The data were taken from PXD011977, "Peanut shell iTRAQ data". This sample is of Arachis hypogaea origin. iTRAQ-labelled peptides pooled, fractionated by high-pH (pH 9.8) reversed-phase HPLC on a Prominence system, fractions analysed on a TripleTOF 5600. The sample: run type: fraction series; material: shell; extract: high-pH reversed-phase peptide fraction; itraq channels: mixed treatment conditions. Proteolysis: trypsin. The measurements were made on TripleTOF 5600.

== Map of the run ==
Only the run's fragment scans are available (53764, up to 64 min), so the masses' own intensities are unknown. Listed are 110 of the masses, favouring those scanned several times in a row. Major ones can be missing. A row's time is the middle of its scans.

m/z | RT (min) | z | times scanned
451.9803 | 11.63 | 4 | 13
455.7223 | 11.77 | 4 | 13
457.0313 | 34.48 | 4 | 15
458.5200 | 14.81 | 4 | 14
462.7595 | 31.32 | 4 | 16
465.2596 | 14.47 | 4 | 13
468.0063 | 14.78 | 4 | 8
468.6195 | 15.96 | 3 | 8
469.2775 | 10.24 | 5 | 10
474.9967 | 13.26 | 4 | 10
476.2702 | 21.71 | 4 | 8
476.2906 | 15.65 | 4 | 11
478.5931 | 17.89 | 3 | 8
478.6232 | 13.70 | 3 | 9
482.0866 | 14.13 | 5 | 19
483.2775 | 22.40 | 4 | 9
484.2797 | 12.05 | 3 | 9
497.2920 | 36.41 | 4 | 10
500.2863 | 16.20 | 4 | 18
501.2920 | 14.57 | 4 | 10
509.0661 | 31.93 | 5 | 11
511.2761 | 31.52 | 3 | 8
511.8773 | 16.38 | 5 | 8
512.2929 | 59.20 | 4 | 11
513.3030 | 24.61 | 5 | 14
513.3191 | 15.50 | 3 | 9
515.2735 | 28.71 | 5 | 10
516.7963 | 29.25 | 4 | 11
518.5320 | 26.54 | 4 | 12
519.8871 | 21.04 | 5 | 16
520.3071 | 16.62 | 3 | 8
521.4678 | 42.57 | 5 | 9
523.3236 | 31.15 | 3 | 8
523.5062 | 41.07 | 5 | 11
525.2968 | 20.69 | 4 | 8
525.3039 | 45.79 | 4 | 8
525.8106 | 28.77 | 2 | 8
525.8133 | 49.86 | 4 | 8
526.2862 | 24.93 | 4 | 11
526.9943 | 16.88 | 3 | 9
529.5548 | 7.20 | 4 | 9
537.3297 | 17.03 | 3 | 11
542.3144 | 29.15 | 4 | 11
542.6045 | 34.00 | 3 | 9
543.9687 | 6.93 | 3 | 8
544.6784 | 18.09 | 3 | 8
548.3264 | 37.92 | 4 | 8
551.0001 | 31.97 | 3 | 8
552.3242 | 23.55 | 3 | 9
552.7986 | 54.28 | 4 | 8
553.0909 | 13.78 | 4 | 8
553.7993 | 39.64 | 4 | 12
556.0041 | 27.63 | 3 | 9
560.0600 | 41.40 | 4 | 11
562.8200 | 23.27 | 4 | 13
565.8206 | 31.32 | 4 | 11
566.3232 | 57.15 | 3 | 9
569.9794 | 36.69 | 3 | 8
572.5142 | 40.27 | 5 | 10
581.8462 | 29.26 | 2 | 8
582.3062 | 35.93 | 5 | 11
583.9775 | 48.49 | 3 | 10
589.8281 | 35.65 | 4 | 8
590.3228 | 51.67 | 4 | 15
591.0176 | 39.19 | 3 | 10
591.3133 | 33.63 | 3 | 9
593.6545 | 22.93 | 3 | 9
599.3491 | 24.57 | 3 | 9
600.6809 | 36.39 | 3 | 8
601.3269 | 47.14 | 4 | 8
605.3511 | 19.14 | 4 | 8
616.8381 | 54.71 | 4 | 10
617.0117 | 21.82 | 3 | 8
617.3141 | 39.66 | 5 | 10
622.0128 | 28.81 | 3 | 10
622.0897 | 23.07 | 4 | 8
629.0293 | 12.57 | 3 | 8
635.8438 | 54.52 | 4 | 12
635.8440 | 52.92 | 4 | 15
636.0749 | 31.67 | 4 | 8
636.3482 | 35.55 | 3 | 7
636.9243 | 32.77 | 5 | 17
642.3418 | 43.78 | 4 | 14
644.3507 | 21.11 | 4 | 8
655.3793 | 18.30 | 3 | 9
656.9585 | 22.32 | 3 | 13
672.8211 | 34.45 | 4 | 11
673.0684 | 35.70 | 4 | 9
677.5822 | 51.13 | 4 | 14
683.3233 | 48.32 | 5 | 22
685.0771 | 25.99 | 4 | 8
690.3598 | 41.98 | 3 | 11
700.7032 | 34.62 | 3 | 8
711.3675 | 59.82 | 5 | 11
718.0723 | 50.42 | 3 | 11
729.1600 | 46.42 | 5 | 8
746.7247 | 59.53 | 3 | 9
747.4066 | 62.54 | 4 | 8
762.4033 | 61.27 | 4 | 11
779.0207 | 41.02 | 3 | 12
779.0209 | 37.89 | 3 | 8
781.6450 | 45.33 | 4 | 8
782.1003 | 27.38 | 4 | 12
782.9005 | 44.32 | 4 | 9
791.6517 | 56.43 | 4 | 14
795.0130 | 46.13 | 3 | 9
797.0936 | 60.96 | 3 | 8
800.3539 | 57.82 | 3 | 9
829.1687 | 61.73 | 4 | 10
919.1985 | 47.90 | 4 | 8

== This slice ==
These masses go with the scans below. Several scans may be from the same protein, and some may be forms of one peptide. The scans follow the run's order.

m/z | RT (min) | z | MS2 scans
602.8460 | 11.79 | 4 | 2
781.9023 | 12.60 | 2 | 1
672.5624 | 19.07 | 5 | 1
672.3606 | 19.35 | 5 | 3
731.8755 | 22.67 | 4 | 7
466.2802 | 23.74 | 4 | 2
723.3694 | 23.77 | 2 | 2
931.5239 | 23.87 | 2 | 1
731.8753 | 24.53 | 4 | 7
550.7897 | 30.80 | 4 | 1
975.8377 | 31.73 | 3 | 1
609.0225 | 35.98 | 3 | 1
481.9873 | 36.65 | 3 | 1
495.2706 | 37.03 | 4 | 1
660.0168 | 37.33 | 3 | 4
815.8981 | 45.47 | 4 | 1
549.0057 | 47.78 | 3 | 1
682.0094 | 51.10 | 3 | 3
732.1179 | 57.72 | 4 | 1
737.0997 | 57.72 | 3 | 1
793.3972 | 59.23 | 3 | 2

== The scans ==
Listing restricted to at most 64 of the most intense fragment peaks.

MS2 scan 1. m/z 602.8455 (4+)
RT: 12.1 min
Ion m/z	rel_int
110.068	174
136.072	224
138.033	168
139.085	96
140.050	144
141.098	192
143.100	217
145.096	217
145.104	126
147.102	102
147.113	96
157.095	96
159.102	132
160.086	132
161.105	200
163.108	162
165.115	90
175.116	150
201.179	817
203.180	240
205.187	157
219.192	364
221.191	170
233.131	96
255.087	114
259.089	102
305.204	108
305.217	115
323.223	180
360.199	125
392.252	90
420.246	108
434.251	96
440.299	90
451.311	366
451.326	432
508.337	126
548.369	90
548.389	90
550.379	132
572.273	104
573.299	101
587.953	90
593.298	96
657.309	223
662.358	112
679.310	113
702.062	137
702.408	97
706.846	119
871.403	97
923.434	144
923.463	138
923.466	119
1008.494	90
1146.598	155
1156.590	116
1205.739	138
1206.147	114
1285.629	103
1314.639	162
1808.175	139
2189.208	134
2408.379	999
Marked peaks:
- parent, 2408.379
- y1, 451.311
- b9^2, 657.309
- b5, 923.463
- b10^2, 706.846
- b3-17, 662.358
- y4^2, 548.389
- b1, 392.252
Leading candidate: [+304.2054]-SMREDGGFEVIK[+304.2054]K[+304.2054], probability 90%

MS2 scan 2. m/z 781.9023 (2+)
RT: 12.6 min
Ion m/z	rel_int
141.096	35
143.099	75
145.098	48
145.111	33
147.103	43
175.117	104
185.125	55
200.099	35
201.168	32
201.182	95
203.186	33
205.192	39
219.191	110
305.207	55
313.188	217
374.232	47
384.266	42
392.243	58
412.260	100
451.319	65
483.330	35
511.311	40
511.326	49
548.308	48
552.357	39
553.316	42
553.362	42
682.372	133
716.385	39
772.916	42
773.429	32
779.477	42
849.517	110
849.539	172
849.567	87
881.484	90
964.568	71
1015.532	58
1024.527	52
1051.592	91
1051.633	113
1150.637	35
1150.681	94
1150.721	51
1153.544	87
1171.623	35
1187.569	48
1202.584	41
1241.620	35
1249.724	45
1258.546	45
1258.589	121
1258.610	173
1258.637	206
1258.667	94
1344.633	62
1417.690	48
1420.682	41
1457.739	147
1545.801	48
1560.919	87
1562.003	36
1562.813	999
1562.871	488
Marked peaks:
- b9-17, 1258.610
- y6, 682.372
- y1, 175.117
- b5, 881.484
- b1, 392.243
- y9, 1024.527
- b8-17, 1187.569
- y5, 553.316
- parent-18^2, 772.916
- a2, 511.311
Leading candidate: [+304.2054]-SFNLDEGHALR, probability 90%

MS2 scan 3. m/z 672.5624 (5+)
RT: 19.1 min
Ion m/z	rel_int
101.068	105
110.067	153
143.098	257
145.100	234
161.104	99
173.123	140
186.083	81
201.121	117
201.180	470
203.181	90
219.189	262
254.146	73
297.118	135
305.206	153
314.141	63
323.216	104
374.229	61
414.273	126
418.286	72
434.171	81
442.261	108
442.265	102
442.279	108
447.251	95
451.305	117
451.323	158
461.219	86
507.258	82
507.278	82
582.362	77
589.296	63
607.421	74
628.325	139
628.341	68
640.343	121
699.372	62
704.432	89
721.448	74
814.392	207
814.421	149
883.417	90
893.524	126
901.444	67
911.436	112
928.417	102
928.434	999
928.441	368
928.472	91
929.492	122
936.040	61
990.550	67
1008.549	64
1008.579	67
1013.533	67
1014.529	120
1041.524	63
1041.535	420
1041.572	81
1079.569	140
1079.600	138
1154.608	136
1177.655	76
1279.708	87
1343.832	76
Marked peaks:
- b6, 928.441
- b5, 814.392
- y1, 451.323
- b8, 1154.608
- y5, 893.524
- a1, 414.273
- a7 iso1, 1014.529
- b1, 442.265
- y5^2, 447.251
- y3-17, 704.432
- y8, 1177.655
- y2, 607.421
- b3, 628.341
- a7, 1013.533
- b7, 1041.524
- b4, 699.372
Leading candidate: [+304.2054]-HADADNILVIQQGQATVTVANGN[+0.9840]NRK[+304.2054] selected as M+2, probability 65%; [+304.2054]-HADADNILVIQQGQATVTVAN[+0.9840]GNNRK[+304.2054] selected as M+2, probability 15%; [+304.2054]-HADADNILVIQQGQATVTVANGNN[+0.9840]RK[+304.2054] selected as M+2, probability 5%

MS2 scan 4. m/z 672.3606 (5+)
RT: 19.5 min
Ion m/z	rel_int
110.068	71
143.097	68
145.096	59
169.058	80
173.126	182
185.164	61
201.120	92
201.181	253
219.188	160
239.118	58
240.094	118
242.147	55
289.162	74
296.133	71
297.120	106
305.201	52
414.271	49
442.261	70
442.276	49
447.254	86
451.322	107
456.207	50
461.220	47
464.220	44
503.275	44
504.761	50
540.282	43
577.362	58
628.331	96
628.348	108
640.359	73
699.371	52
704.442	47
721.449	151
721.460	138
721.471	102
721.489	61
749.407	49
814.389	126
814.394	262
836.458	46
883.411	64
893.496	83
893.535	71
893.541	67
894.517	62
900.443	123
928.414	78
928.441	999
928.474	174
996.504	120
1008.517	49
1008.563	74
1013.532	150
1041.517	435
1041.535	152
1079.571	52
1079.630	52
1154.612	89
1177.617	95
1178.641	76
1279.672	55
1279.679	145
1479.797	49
Marked peaks:
- b6, 928.441
- b5, 814.394
- b7, 1041.535
- a7, 1013.532
- y9, 1279.679
- y3, 721.460
- a6, 900.443
- y1, 451.322
- b3, 628.331
- b8, 1154.612
- y5^2, 447.254
- y5, 893.496
- y8, 1178.641
- y9^2, 640.359
- y7, 1079.571
- b4, 699.371
- b6-17^2, 456.207
- b1, 442.276
- a1, 414.271
- y11, 1479.797
- y3-17, 704.442
- y7^2, 540.282
Leading candidate: [+304.2054]-HADADNILVIQQGQATVTVAN[+0.9840]GN[+0.9840]NRK[+304.2054], probability 98%

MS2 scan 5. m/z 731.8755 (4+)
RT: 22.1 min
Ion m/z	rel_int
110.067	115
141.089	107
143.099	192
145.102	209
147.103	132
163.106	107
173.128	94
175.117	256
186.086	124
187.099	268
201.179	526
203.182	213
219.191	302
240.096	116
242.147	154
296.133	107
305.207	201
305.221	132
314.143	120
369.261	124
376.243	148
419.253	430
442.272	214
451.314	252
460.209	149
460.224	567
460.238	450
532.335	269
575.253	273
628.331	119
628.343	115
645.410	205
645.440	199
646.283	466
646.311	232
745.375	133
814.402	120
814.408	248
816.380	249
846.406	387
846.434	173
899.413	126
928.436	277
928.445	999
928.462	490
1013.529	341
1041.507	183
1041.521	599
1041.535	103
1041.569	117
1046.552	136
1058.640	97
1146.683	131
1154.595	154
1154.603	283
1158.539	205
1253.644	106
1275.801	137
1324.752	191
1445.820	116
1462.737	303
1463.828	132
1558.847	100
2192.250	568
Against scan 4, the neutral mass is about 433.29 Da lighter. Recurring here: that scan's b1, b3, b5, b6, b7 and b8. Moved by the same mass: that scan's y7 to 646.283 (y6 here).
Marked peaks:
- b6, 928.445
- b7, 1041.521
- y4, 460.224
- y6, 646.283
- y8, 846.406
- a7, 1013.529
- b8, 1154.603
- y5, 575.253
- y1, 175.117
- b1, 442.272
- internal-QQG, 314.143
- b5, 814.402
- b3, 628.331
Leading candidate: [+304.2054]-HADADNILVIQQGQATVTVAN[+0.9840]GNNR, probability 90%

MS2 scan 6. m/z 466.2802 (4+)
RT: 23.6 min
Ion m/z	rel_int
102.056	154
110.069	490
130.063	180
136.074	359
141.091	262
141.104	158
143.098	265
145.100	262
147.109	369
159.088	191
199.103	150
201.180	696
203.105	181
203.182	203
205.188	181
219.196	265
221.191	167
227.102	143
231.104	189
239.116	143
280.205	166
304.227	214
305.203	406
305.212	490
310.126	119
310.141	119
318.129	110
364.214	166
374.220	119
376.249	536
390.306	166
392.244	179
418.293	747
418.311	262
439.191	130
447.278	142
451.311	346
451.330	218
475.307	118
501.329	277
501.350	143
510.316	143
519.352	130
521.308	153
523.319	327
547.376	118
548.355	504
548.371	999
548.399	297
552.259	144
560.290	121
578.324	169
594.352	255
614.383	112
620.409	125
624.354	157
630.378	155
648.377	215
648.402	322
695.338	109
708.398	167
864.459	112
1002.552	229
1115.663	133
Marked peaks:
- y2, 548.371
- b1, 418.293
- Imm-H, 110.069
- whole tag, 305.212
- y1, 451.311
- b2-18, 501.329
- y6, 1002.552
- b3, 648.377
- a1, 390.306
- b3-18, 630.378
- Imm-E, 102.056
- b2, 519.352
- internal-TDT, 318.129
Leading candidate: [+304.2054]-LTEVLTDTHPK[+304.2054], probability 99%

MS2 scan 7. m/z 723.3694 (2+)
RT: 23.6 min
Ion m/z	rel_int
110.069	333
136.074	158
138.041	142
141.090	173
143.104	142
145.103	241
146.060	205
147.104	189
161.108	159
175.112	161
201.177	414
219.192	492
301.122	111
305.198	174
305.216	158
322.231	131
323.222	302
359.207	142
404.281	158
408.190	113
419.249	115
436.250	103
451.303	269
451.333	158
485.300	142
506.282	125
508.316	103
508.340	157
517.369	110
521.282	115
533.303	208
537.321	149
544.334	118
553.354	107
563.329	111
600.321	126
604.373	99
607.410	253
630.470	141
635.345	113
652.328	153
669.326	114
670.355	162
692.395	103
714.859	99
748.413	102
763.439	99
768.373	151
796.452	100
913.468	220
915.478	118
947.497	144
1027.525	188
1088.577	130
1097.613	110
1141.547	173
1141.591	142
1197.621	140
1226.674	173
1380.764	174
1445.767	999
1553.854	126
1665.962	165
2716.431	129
Marked peaks:
- parent, 1445.767
- y7, 913.468
- b2, 533.303
- y8, 1027.525
- Imm-Y, 136.074
- whole tag, 305.216
- y3, 359.207
- y4, 506.282
- b1, 419.249
- y5, 669.326
- parent-17^2, 714.859
Leading candidate: [+304.2054]-NNPFYFPSR, probability 90%

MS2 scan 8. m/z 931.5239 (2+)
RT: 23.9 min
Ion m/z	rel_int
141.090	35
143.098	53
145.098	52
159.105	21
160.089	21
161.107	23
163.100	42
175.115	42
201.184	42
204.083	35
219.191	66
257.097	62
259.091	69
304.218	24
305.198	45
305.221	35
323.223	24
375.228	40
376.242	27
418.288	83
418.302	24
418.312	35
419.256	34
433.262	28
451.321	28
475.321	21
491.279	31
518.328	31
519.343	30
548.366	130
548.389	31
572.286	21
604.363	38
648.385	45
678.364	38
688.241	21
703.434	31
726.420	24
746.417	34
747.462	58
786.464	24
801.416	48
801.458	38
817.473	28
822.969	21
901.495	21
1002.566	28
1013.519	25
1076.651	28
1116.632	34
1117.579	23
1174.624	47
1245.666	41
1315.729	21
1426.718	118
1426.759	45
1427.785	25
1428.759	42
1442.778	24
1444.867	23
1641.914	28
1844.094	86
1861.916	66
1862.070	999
The same neutral mass as scan 6, at another charge and at about the same time. Shared peaks include scan 6's b1, b2, b3, y1, y2 and y6.
Marked peaks:
- parent, 1862.070
- y2, 548.366
- b4, 747.462
- y10-18, 1426.759
- b3, 648.385
- b2, 519.343
- y1, 451.321
- y6, 1002.566
- y10-17, 1427.785
- b1, 418.302
- y4, 786.464
- y5, 901.495
Leading candidate: [+304.2054]-LTEVLTDTHPK[+304.2054], probability 90%

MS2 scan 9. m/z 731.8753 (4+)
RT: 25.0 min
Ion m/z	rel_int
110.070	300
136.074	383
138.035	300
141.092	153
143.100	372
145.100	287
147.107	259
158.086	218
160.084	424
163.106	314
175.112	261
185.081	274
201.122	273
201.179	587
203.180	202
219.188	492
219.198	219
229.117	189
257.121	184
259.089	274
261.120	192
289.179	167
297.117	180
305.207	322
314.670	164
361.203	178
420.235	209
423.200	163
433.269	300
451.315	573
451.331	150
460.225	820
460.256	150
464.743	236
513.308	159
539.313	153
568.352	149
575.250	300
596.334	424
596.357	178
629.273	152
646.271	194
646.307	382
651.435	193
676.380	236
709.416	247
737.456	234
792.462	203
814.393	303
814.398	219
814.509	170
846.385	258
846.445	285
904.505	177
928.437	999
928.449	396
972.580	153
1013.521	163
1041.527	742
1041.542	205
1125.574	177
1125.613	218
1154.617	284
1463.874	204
Same precursor as scan 5, but 3 min later. The peaks in common include that scan's b5, b6, b7, b8, y4 and y5.
Marked peaks:
- b6, 928.437
- y4, 460.225
- b7, 1041.527
- y9-17, 928.449
- y5, 575.250
- Imm-H, 110.070
- b8, 1154.617
- b5, 814.398
- b3^2, 314.670
- b2, 513.308
- y6-17, 629.273
Leading candidate: [+304.2054]-HADADNILVIQQGQATVTVAN[+0.9840]GNNR, probability 85%; something else, probability 15%

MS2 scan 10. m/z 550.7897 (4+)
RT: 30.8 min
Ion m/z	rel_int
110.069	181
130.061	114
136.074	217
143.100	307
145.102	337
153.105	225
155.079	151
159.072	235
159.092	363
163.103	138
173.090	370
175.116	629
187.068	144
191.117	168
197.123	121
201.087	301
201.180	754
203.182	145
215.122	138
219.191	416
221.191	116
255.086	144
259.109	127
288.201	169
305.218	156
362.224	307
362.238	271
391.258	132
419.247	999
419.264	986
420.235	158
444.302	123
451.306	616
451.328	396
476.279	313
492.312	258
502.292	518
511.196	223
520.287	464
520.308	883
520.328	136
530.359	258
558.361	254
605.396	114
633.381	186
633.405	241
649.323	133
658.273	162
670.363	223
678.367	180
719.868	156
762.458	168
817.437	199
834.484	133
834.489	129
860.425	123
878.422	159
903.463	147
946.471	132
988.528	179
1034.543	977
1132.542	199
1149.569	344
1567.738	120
Marked peaks:
- b1, 419.264
- y8, 1034.543
- b2, 520.308
- y1, 175.116
- b2-18, 502.292
- y9, 1149.569
- a2, 492.312
- y5-17, 670.363
- y6-17, 817.437
- y9-17, 1132.542
- b3, 633.381
- y12^2, 719.868
- y7-17, 946.471
- a1, 391.258
- y3, 444.302
- y13, 1567.738
- a3, 605.396
Leading candidate: [+304.2054]-NTLEAAFN[+0.9840]AEFNEIRR, probability 95%

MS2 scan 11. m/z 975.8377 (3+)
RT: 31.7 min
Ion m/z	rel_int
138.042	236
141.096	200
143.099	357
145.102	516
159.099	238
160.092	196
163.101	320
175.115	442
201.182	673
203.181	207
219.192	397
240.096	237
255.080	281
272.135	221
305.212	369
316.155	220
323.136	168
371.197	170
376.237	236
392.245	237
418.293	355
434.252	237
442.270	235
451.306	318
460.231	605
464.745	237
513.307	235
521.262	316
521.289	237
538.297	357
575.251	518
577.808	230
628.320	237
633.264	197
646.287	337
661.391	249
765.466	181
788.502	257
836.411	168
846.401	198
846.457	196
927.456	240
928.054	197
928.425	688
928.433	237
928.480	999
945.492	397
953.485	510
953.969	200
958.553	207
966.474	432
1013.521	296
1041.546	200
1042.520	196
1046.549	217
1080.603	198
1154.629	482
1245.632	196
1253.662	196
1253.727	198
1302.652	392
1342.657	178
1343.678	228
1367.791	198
Marked peaks:
- y4, 460.231
- y5, 575.251
- b8, 1154.629
- y9, 945.492
- y13, 1302.652
- whole tag, 305.212
- y6, 646.287
- b7^2, 521.262
- a7, 1013.521
- y9-18, 927.456
- b6, 928.433
- b1, 442.270
- b2, 513.307
- b8^2, 577.808
- y2-17, 272.135
- b7, 1041.546
- y8, 846.401
- y12, 1245.632
- b9, 1253.662
- y16^2, 836.411
Leading candidate: [+304.2054]-HADADNILVIQQGQATVTVAN[+0.9840]GNNR selected as M+1, probability 80%; something else, probability 20%

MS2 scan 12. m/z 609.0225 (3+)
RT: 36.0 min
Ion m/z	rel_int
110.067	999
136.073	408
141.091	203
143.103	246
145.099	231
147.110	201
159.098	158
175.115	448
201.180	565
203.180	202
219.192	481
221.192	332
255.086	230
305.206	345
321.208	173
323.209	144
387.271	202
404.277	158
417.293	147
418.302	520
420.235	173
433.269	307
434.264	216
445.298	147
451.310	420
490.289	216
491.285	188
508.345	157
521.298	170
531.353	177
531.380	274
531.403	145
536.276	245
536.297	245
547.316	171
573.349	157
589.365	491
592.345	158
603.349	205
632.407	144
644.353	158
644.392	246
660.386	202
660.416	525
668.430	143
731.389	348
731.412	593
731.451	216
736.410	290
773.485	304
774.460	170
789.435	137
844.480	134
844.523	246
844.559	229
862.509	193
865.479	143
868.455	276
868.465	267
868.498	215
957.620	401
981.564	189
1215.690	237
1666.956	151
Marked peaks:
- y7, 731.412
- b3, 589.365
- b7, 957.620
- b1, 433.269
- b5, 773.485
- y8, 868.465
- b6, 844.523
- b2, 490.289
- parent-17^3, 603.349
- b4, 660.386
- y3, 387.271
- y9, 981.564
- y9^2, 491.285
- a4, 632.407
Leading candidate: [+304.2054]-QGVALALHSAADVLR, probability 99%

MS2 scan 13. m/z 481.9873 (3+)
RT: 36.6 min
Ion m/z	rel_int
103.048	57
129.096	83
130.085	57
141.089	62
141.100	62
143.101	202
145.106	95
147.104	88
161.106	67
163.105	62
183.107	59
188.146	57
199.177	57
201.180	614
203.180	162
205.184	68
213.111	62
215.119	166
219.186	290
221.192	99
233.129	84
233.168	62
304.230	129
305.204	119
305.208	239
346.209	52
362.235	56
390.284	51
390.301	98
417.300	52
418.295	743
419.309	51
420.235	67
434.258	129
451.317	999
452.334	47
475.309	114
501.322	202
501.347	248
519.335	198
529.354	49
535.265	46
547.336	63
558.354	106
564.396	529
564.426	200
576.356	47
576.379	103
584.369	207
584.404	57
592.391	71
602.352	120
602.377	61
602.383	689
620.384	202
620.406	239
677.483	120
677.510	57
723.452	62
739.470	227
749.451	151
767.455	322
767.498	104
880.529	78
Marked peaks:
- y1, 451.317
- b1, 418.295
- b3-18, 602.383
- y2, 564.396
- b4, 767.455
- whole tag, 305.208
- b2-18, 501.322
- b3, 620.384
- b2, 519.335
- b4-18, 749.451
- y3, 677.483
- a1, 390.301
- b5, 880.529
- a3, 592.391
Leading candidate: [+304.2054]-LTTFILK[+304.2054], probability 99%

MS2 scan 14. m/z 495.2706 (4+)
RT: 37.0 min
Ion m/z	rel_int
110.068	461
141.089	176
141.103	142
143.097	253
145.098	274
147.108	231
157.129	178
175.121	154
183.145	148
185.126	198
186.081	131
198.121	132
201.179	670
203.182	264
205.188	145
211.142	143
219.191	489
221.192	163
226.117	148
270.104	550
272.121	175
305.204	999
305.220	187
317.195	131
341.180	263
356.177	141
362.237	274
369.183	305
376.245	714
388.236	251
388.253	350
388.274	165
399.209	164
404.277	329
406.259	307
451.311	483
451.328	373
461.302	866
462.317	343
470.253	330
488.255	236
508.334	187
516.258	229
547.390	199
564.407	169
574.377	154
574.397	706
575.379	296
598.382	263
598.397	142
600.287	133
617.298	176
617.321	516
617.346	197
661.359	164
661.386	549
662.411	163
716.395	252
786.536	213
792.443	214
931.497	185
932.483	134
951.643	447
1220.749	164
Marked peaks:
- b1, 376.245
- b4, 661.386
- y5, 617.321
- y4, 470.253
- y6, 716.395
- b5, 792.443
- y8, 931.497
- y3, 399.209
- y1, 175.121
- y5-17, 600.287
Leading candidate: [+304.2054]-ALGDMAIANTVFAHSR, probability 90%

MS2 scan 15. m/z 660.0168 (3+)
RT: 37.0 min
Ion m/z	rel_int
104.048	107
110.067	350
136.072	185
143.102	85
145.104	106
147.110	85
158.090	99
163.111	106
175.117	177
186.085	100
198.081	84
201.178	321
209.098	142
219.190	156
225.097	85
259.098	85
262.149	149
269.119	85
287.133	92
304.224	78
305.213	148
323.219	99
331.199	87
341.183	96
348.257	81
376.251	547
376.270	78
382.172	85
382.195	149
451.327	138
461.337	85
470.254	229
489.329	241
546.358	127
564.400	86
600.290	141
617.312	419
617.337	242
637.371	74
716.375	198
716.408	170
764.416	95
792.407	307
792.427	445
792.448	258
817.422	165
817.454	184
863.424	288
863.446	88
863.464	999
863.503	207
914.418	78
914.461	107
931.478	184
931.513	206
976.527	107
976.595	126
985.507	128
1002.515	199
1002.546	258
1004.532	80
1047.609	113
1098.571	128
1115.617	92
The same neutral mass as scan 14, at another charge and at about the same time. The peaks in common include that scan's b1, b5, y1, y4, y5 and y8.
Marked peaks:
- b6, 863.464
- b1, 376.251
- b5, 792.427
- y5, 617.312
- b2, 489.329
- y4, 470.254
- y9, 1002.515
- y6, 716.375
- y8, 931.478
- y1, 175.117
- y7, 817.422
- y2, 262.149
- whole tag, 305.213
- y5-17, 600.290
- y10-17, 1098.571
- b3, 546.358
- b7, 976.527
- y8-17, 914.461
- y1-17, 158.090
- y10, 1115.617
- internal-HS, 225.097
- a2, 461.337
- a1, 348.257
Leading candidate: [+304.2054]-ALGDMAIANTVFAHSR, probability 99%

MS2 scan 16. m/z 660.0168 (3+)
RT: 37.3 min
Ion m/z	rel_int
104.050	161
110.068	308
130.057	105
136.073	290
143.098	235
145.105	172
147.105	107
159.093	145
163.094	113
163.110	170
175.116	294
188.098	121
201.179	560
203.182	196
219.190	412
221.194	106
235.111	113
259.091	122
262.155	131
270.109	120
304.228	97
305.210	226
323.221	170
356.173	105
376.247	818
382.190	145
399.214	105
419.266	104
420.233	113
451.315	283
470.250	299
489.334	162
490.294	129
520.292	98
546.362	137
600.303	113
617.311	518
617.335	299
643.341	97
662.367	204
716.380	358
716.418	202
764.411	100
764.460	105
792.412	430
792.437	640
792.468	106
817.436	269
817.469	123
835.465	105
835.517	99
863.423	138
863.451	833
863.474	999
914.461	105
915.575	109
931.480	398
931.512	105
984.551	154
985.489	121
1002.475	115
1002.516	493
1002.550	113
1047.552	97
The same precursor as scan 15 and at about the same time. The peaks in common include scan 15's y1, y2, y4, y5, y6, y7, y8 and y9.
Marked peaks:
- b6, 863.451
- b1, 376.247
- y5, 617.311
- y9, 1002.516
- b5, 792.412
- y8, 931.480
- y6, 716.380
- y4, 470.250
- y1, 175.116
- y7, 817.436
- b2, 489.334
- Imm-M, 104.050
- y3-17, 382.190
- b3, 546.362
- y2, 262.155
- y9-17, 985.489
- y3, 399.214
- a6, 835.465
- y8-17, 914.461
- internal-FAH, 356.173
Leading candidate: [+304.2054]-ALGDMAIANTVFAHSR, probability 99%

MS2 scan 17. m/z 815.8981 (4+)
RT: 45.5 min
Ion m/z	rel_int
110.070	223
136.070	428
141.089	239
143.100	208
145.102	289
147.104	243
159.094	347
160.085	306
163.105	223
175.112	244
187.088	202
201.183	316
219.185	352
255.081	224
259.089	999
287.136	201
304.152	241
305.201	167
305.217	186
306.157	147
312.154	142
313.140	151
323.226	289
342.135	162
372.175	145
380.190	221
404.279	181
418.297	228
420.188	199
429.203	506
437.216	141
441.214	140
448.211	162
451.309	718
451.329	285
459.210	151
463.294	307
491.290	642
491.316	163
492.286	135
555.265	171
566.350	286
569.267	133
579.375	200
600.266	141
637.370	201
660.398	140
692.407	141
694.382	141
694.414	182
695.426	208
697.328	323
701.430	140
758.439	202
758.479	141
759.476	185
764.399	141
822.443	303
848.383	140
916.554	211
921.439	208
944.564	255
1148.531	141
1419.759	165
Marked peaks:
- b1, 491.290
- Imm-W, 159.094
- a1, 463.294
- y2, 566.350
- y15^2, 921.439
- b4, 758.439
- y3, 637.370
- y4, 694.414
- b10, 1419.759
- b3, 701.430
Leading candidate: [+304.2054]-WPLGWPTGGYPGPQGPYYC[+57.0215]GAGADK[+304.2054], probability 90%

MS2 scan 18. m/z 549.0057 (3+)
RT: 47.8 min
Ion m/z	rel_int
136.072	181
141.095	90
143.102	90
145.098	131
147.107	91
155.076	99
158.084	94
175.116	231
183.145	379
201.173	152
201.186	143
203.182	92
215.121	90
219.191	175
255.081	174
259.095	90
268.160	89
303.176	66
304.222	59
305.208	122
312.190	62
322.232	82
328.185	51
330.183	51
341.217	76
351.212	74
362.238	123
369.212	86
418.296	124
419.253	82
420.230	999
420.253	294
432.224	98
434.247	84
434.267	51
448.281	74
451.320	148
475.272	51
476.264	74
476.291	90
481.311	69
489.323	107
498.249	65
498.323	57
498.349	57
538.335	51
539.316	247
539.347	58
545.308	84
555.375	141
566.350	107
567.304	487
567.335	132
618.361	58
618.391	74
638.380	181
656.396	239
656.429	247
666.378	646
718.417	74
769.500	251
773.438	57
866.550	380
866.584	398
Marked peaks:
- b3, 666.378
- b2, 567.304
- y8, 866.550
- y7, 769.500
- a2, 539.316
- y6, 656.396
- y1, 175.116
- a3, 638.380
- internal-PITG, 369.212
- y4-17, 481.311
- internal-PIT, 312.190
- y4, 498.349
- y5-17, 538.335
Leading candidate: [+304.2054]-DFVIPITGPLIR, probability 99%

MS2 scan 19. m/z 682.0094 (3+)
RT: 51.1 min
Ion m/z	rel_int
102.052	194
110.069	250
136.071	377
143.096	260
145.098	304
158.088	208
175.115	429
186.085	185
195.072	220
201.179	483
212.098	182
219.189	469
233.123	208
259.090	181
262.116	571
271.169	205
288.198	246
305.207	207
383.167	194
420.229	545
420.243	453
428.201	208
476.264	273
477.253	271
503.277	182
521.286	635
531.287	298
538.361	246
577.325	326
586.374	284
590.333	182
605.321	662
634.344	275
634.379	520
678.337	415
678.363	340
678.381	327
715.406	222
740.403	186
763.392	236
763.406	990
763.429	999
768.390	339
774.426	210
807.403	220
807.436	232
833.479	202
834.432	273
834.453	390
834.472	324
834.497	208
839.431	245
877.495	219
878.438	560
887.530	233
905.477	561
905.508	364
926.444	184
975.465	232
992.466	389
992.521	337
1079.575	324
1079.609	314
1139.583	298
Marked peaks:
- b4, 763.406
- b2, 521.286
- b6, 905.477
- y7, 878.438
- b3, 634.379
- b1, 420.243
- b5, 834.453
- y8, 992.466
- y5, 678.363
- y4, 531.287
- y2, 288.198
- y8-17, 975.465
- y6, 807.403
- a6, 877.495
- b2-18, 503.277
Leading candidate: [+304.2054]-N[+0.9840]TLEAAFNAEFNEIR, probability 99%

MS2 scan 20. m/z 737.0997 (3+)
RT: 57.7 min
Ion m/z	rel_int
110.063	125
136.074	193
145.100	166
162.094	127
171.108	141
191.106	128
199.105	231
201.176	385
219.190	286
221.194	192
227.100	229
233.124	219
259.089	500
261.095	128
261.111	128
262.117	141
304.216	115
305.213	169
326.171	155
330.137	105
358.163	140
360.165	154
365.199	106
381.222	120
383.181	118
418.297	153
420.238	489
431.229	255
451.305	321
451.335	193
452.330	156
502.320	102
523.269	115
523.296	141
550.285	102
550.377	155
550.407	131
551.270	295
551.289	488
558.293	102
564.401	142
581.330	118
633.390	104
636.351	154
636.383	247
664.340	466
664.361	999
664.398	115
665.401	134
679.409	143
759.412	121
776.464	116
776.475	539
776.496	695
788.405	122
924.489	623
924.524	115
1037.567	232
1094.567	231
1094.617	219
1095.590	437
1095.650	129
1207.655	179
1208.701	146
Marked peaks:
- b3, 664.361
- b5, 924.489
- y4, 776.475
- b1, 420.238
- b2, 551.289
- internal-PYIG, 431.229
- b6, 1037.567
- b7, 1094.567
- Imm-Y, 136.074
- b8, 1207.655
- whole tag, 305.213
- internal-PEV, 326.171
- y2, 550.377
Leading candidate: [+304.2054]-DMIPYIGLLLPEVK[+304.2054], probability 99%

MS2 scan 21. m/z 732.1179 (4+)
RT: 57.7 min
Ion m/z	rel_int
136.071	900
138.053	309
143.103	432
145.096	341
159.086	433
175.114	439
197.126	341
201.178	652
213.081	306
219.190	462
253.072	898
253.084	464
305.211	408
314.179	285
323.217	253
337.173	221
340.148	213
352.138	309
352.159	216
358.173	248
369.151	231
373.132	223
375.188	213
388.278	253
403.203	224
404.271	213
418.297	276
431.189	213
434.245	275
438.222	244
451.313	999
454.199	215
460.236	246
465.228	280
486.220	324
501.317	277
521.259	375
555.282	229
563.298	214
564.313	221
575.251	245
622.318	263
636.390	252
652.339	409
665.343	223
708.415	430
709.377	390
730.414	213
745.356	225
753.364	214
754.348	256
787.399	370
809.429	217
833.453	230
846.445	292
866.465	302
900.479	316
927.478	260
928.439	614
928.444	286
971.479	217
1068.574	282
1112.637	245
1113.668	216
Marked peaks:
- whole tag, 305.211
- b7^2, 521.259
- b6, 928.444
- y5, 575.251
- y7, 745.356
- y3, 403.203
Leading candidate: [+304.2054]-HADADNILVIQQGQATVTVAN[+0.9840]GNNR selected as M+1, probability 20%; [+304.2054]-HADADNILVIQ[+0.9840]QGQATVTVAN[+0.9840]GNNR, probability 5%; [+304.2054]-HADADNILVIQQ[+0.9840]GQATVTVAN[+0.9840]GNNR, probability 5%; something else, probability 70%

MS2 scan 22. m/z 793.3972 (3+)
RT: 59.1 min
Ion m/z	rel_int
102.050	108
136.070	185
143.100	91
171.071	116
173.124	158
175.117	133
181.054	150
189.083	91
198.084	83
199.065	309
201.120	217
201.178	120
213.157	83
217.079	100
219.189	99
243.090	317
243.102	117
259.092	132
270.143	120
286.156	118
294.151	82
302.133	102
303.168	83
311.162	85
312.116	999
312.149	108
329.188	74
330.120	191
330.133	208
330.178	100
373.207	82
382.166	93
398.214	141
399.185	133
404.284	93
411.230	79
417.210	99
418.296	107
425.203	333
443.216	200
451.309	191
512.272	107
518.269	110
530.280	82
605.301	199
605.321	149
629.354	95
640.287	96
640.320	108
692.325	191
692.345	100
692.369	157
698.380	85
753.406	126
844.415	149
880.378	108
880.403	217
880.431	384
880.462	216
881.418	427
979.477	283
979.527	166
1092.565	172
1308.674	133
Marked peaks:
- b3-18, 312.116
- b4-18, 425.203
- y9, 979.477
- y8, 880.403
- b3, 330.133
- b4, 443.216
- y5, 605.301
- y6, 692.325
- y10, 1092.565
- y1, 175.117
- y2-17, 286.156
- b2, 243.102
- y4, 518.269
- a3, 302.133
- b6-18, 640.287
- y5-18^2, 294.151
Leading candidate: [+42.0106]-AESLQSLVSLSELVSTSSTNQR, probability 90%

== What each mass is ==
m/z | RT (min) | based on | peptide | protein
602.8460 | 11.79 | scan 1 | [+304.2054]-SMREDGGFEVIK[+304.2054]K[+304.2054] | Glutamine synthetase (A0A445DJX1)
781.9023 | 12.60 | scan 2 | [+304.2054]-SFNLDEGHALR | Allergen Ara h 1, clone P17 (P43237)
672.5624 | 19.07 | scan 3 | [+304.2054]-HADADNILVIQQGQATVTVANGN[+0.9840]NRK[+304.2054] selected as M+2 (uncertain) | Allergen Ara h 1, clone P17 (P43237)
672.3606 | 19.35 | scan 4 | [+304.2054]-HADADNILVIQQGQATVTVAN[+0.9840]GN[+0.9840]NRK[+304.2054] | Allergen Ara h 1, clone P17 (P43237)
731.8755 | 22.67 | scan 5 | [+304.2054]-HADADNILVIQQGQATVTVAN[+0.9840]GNNR | Allergen Ara h 1, clone P17 (P43237)
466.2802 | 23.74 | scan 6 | [+304.2054]-LTEVLTDTHPK[+304.2054] | TOG domain-containing protein (A0A445CP60)
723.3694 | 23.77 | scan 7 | [+304.2054]-NNPFYFPSR | Allergen Ara h 1, clone P17 (P43237)
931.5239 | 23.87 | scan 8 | [+304.2054]-LTEVLTDTHPK[+304.2054] | TOG domain-containing protein (A0A445CP60)
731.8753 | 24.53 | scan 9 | [+304.2054]-HADADNILVIQQGQATVTVAN[+0.9840]GNNR | Allergen Ara h 1, clone P17 (P43237)
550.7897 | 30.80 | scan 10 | [+304.2054]-NTLEAAFN[+0.9840]AEFNEIRR | Allergen Ara h 1, clone P17 (P43237)
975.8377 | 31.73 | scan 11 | [+304.2054]-HADADNILVIQQGQATVTVAN[+0.9840]GNNR selected as M+1 (uncertain) | Allergen Ara h 1, clone P17 (P43237), if the peptide is right
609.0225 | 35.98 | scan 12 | [+304.2054]-QGVALALHSAADVLR | TOG domain-containing protein (A0A445CP60)
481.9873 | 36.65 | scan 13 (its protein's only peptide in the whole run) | [+304.2054]-LTTFILK[+304.2054] | W2 domain-containing protein (A0A445D3Y1) (rests on one peptide)
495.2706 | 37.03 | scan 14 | [+304.2054]-ALGDMAIANTVFAHSR | TOG domain-containing protein (A0A445CP60)
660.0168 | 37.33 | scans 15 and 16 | [+304.2054]-ALGDMAIANTVFAHSR | TOG domain-containing protein (A0A445CP60)
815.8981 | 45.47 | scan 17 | [+304.2054]-WPLGWPTGGYPGPQGPYYC[+57.0215]GAGADK[+304.2054] | Glutamine synthetase (A0A445DJX1)
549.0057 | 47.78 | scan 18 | [+304.2054]-DFVIPITGPLIR | TOG domain-containing protein (A0A445CP60)
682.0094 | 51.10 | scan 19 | [+304.2054]-N[+0.9840]TLEAAFNAEFNEIR | Allergen Ara h 1, clone P17 (P43237)
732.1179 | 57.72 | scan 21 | [+304.2054]-HADADNILVIQQGQATVTVAN[+0.9840]GNNR selected as M+1 (only a guess) | Allergen Ara h 1, clone P17 (P43237), if the peptide is right
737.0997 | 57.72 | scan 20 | [+304.2054]-DMIPYIGLLLPEVK[+304.2054] | TOG domain-containing protein (A0A445CP60)
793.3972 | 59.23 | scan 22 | [+42.0106]-AESLQSLVSLSELVSTSSTNQR | TOG domain-containing protein (A0A445CP60)

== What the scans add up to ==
- Scans 1 and 17: 2 peptides of Glutamine synthetase (Ahy_A04g021317, A0A445DJX1). These scans cover residues 201-225 and 316-328 of its 842 residues.
- Scans 2, 3, 4, 5, 7, 9, 10 and 19: 6 peptides of Allergen Ara h 1, clone P17 (P43237). These scans cover residues 166-174, 223-259 and 313-328 of its 614 residues. Scans 11 and 21 may belong here too.
- Scans 6, 8, 12, 14, 15, 16, 18, 20 and 22: 6 peptides of TOG domain-containing protein (Ahy_A06g027591, A0A445CP60). These scans cover residues 2-23, 900-915, 1227-1241, 1537-1547, 1645-1658 and 2300-2311 of its 2713 residues.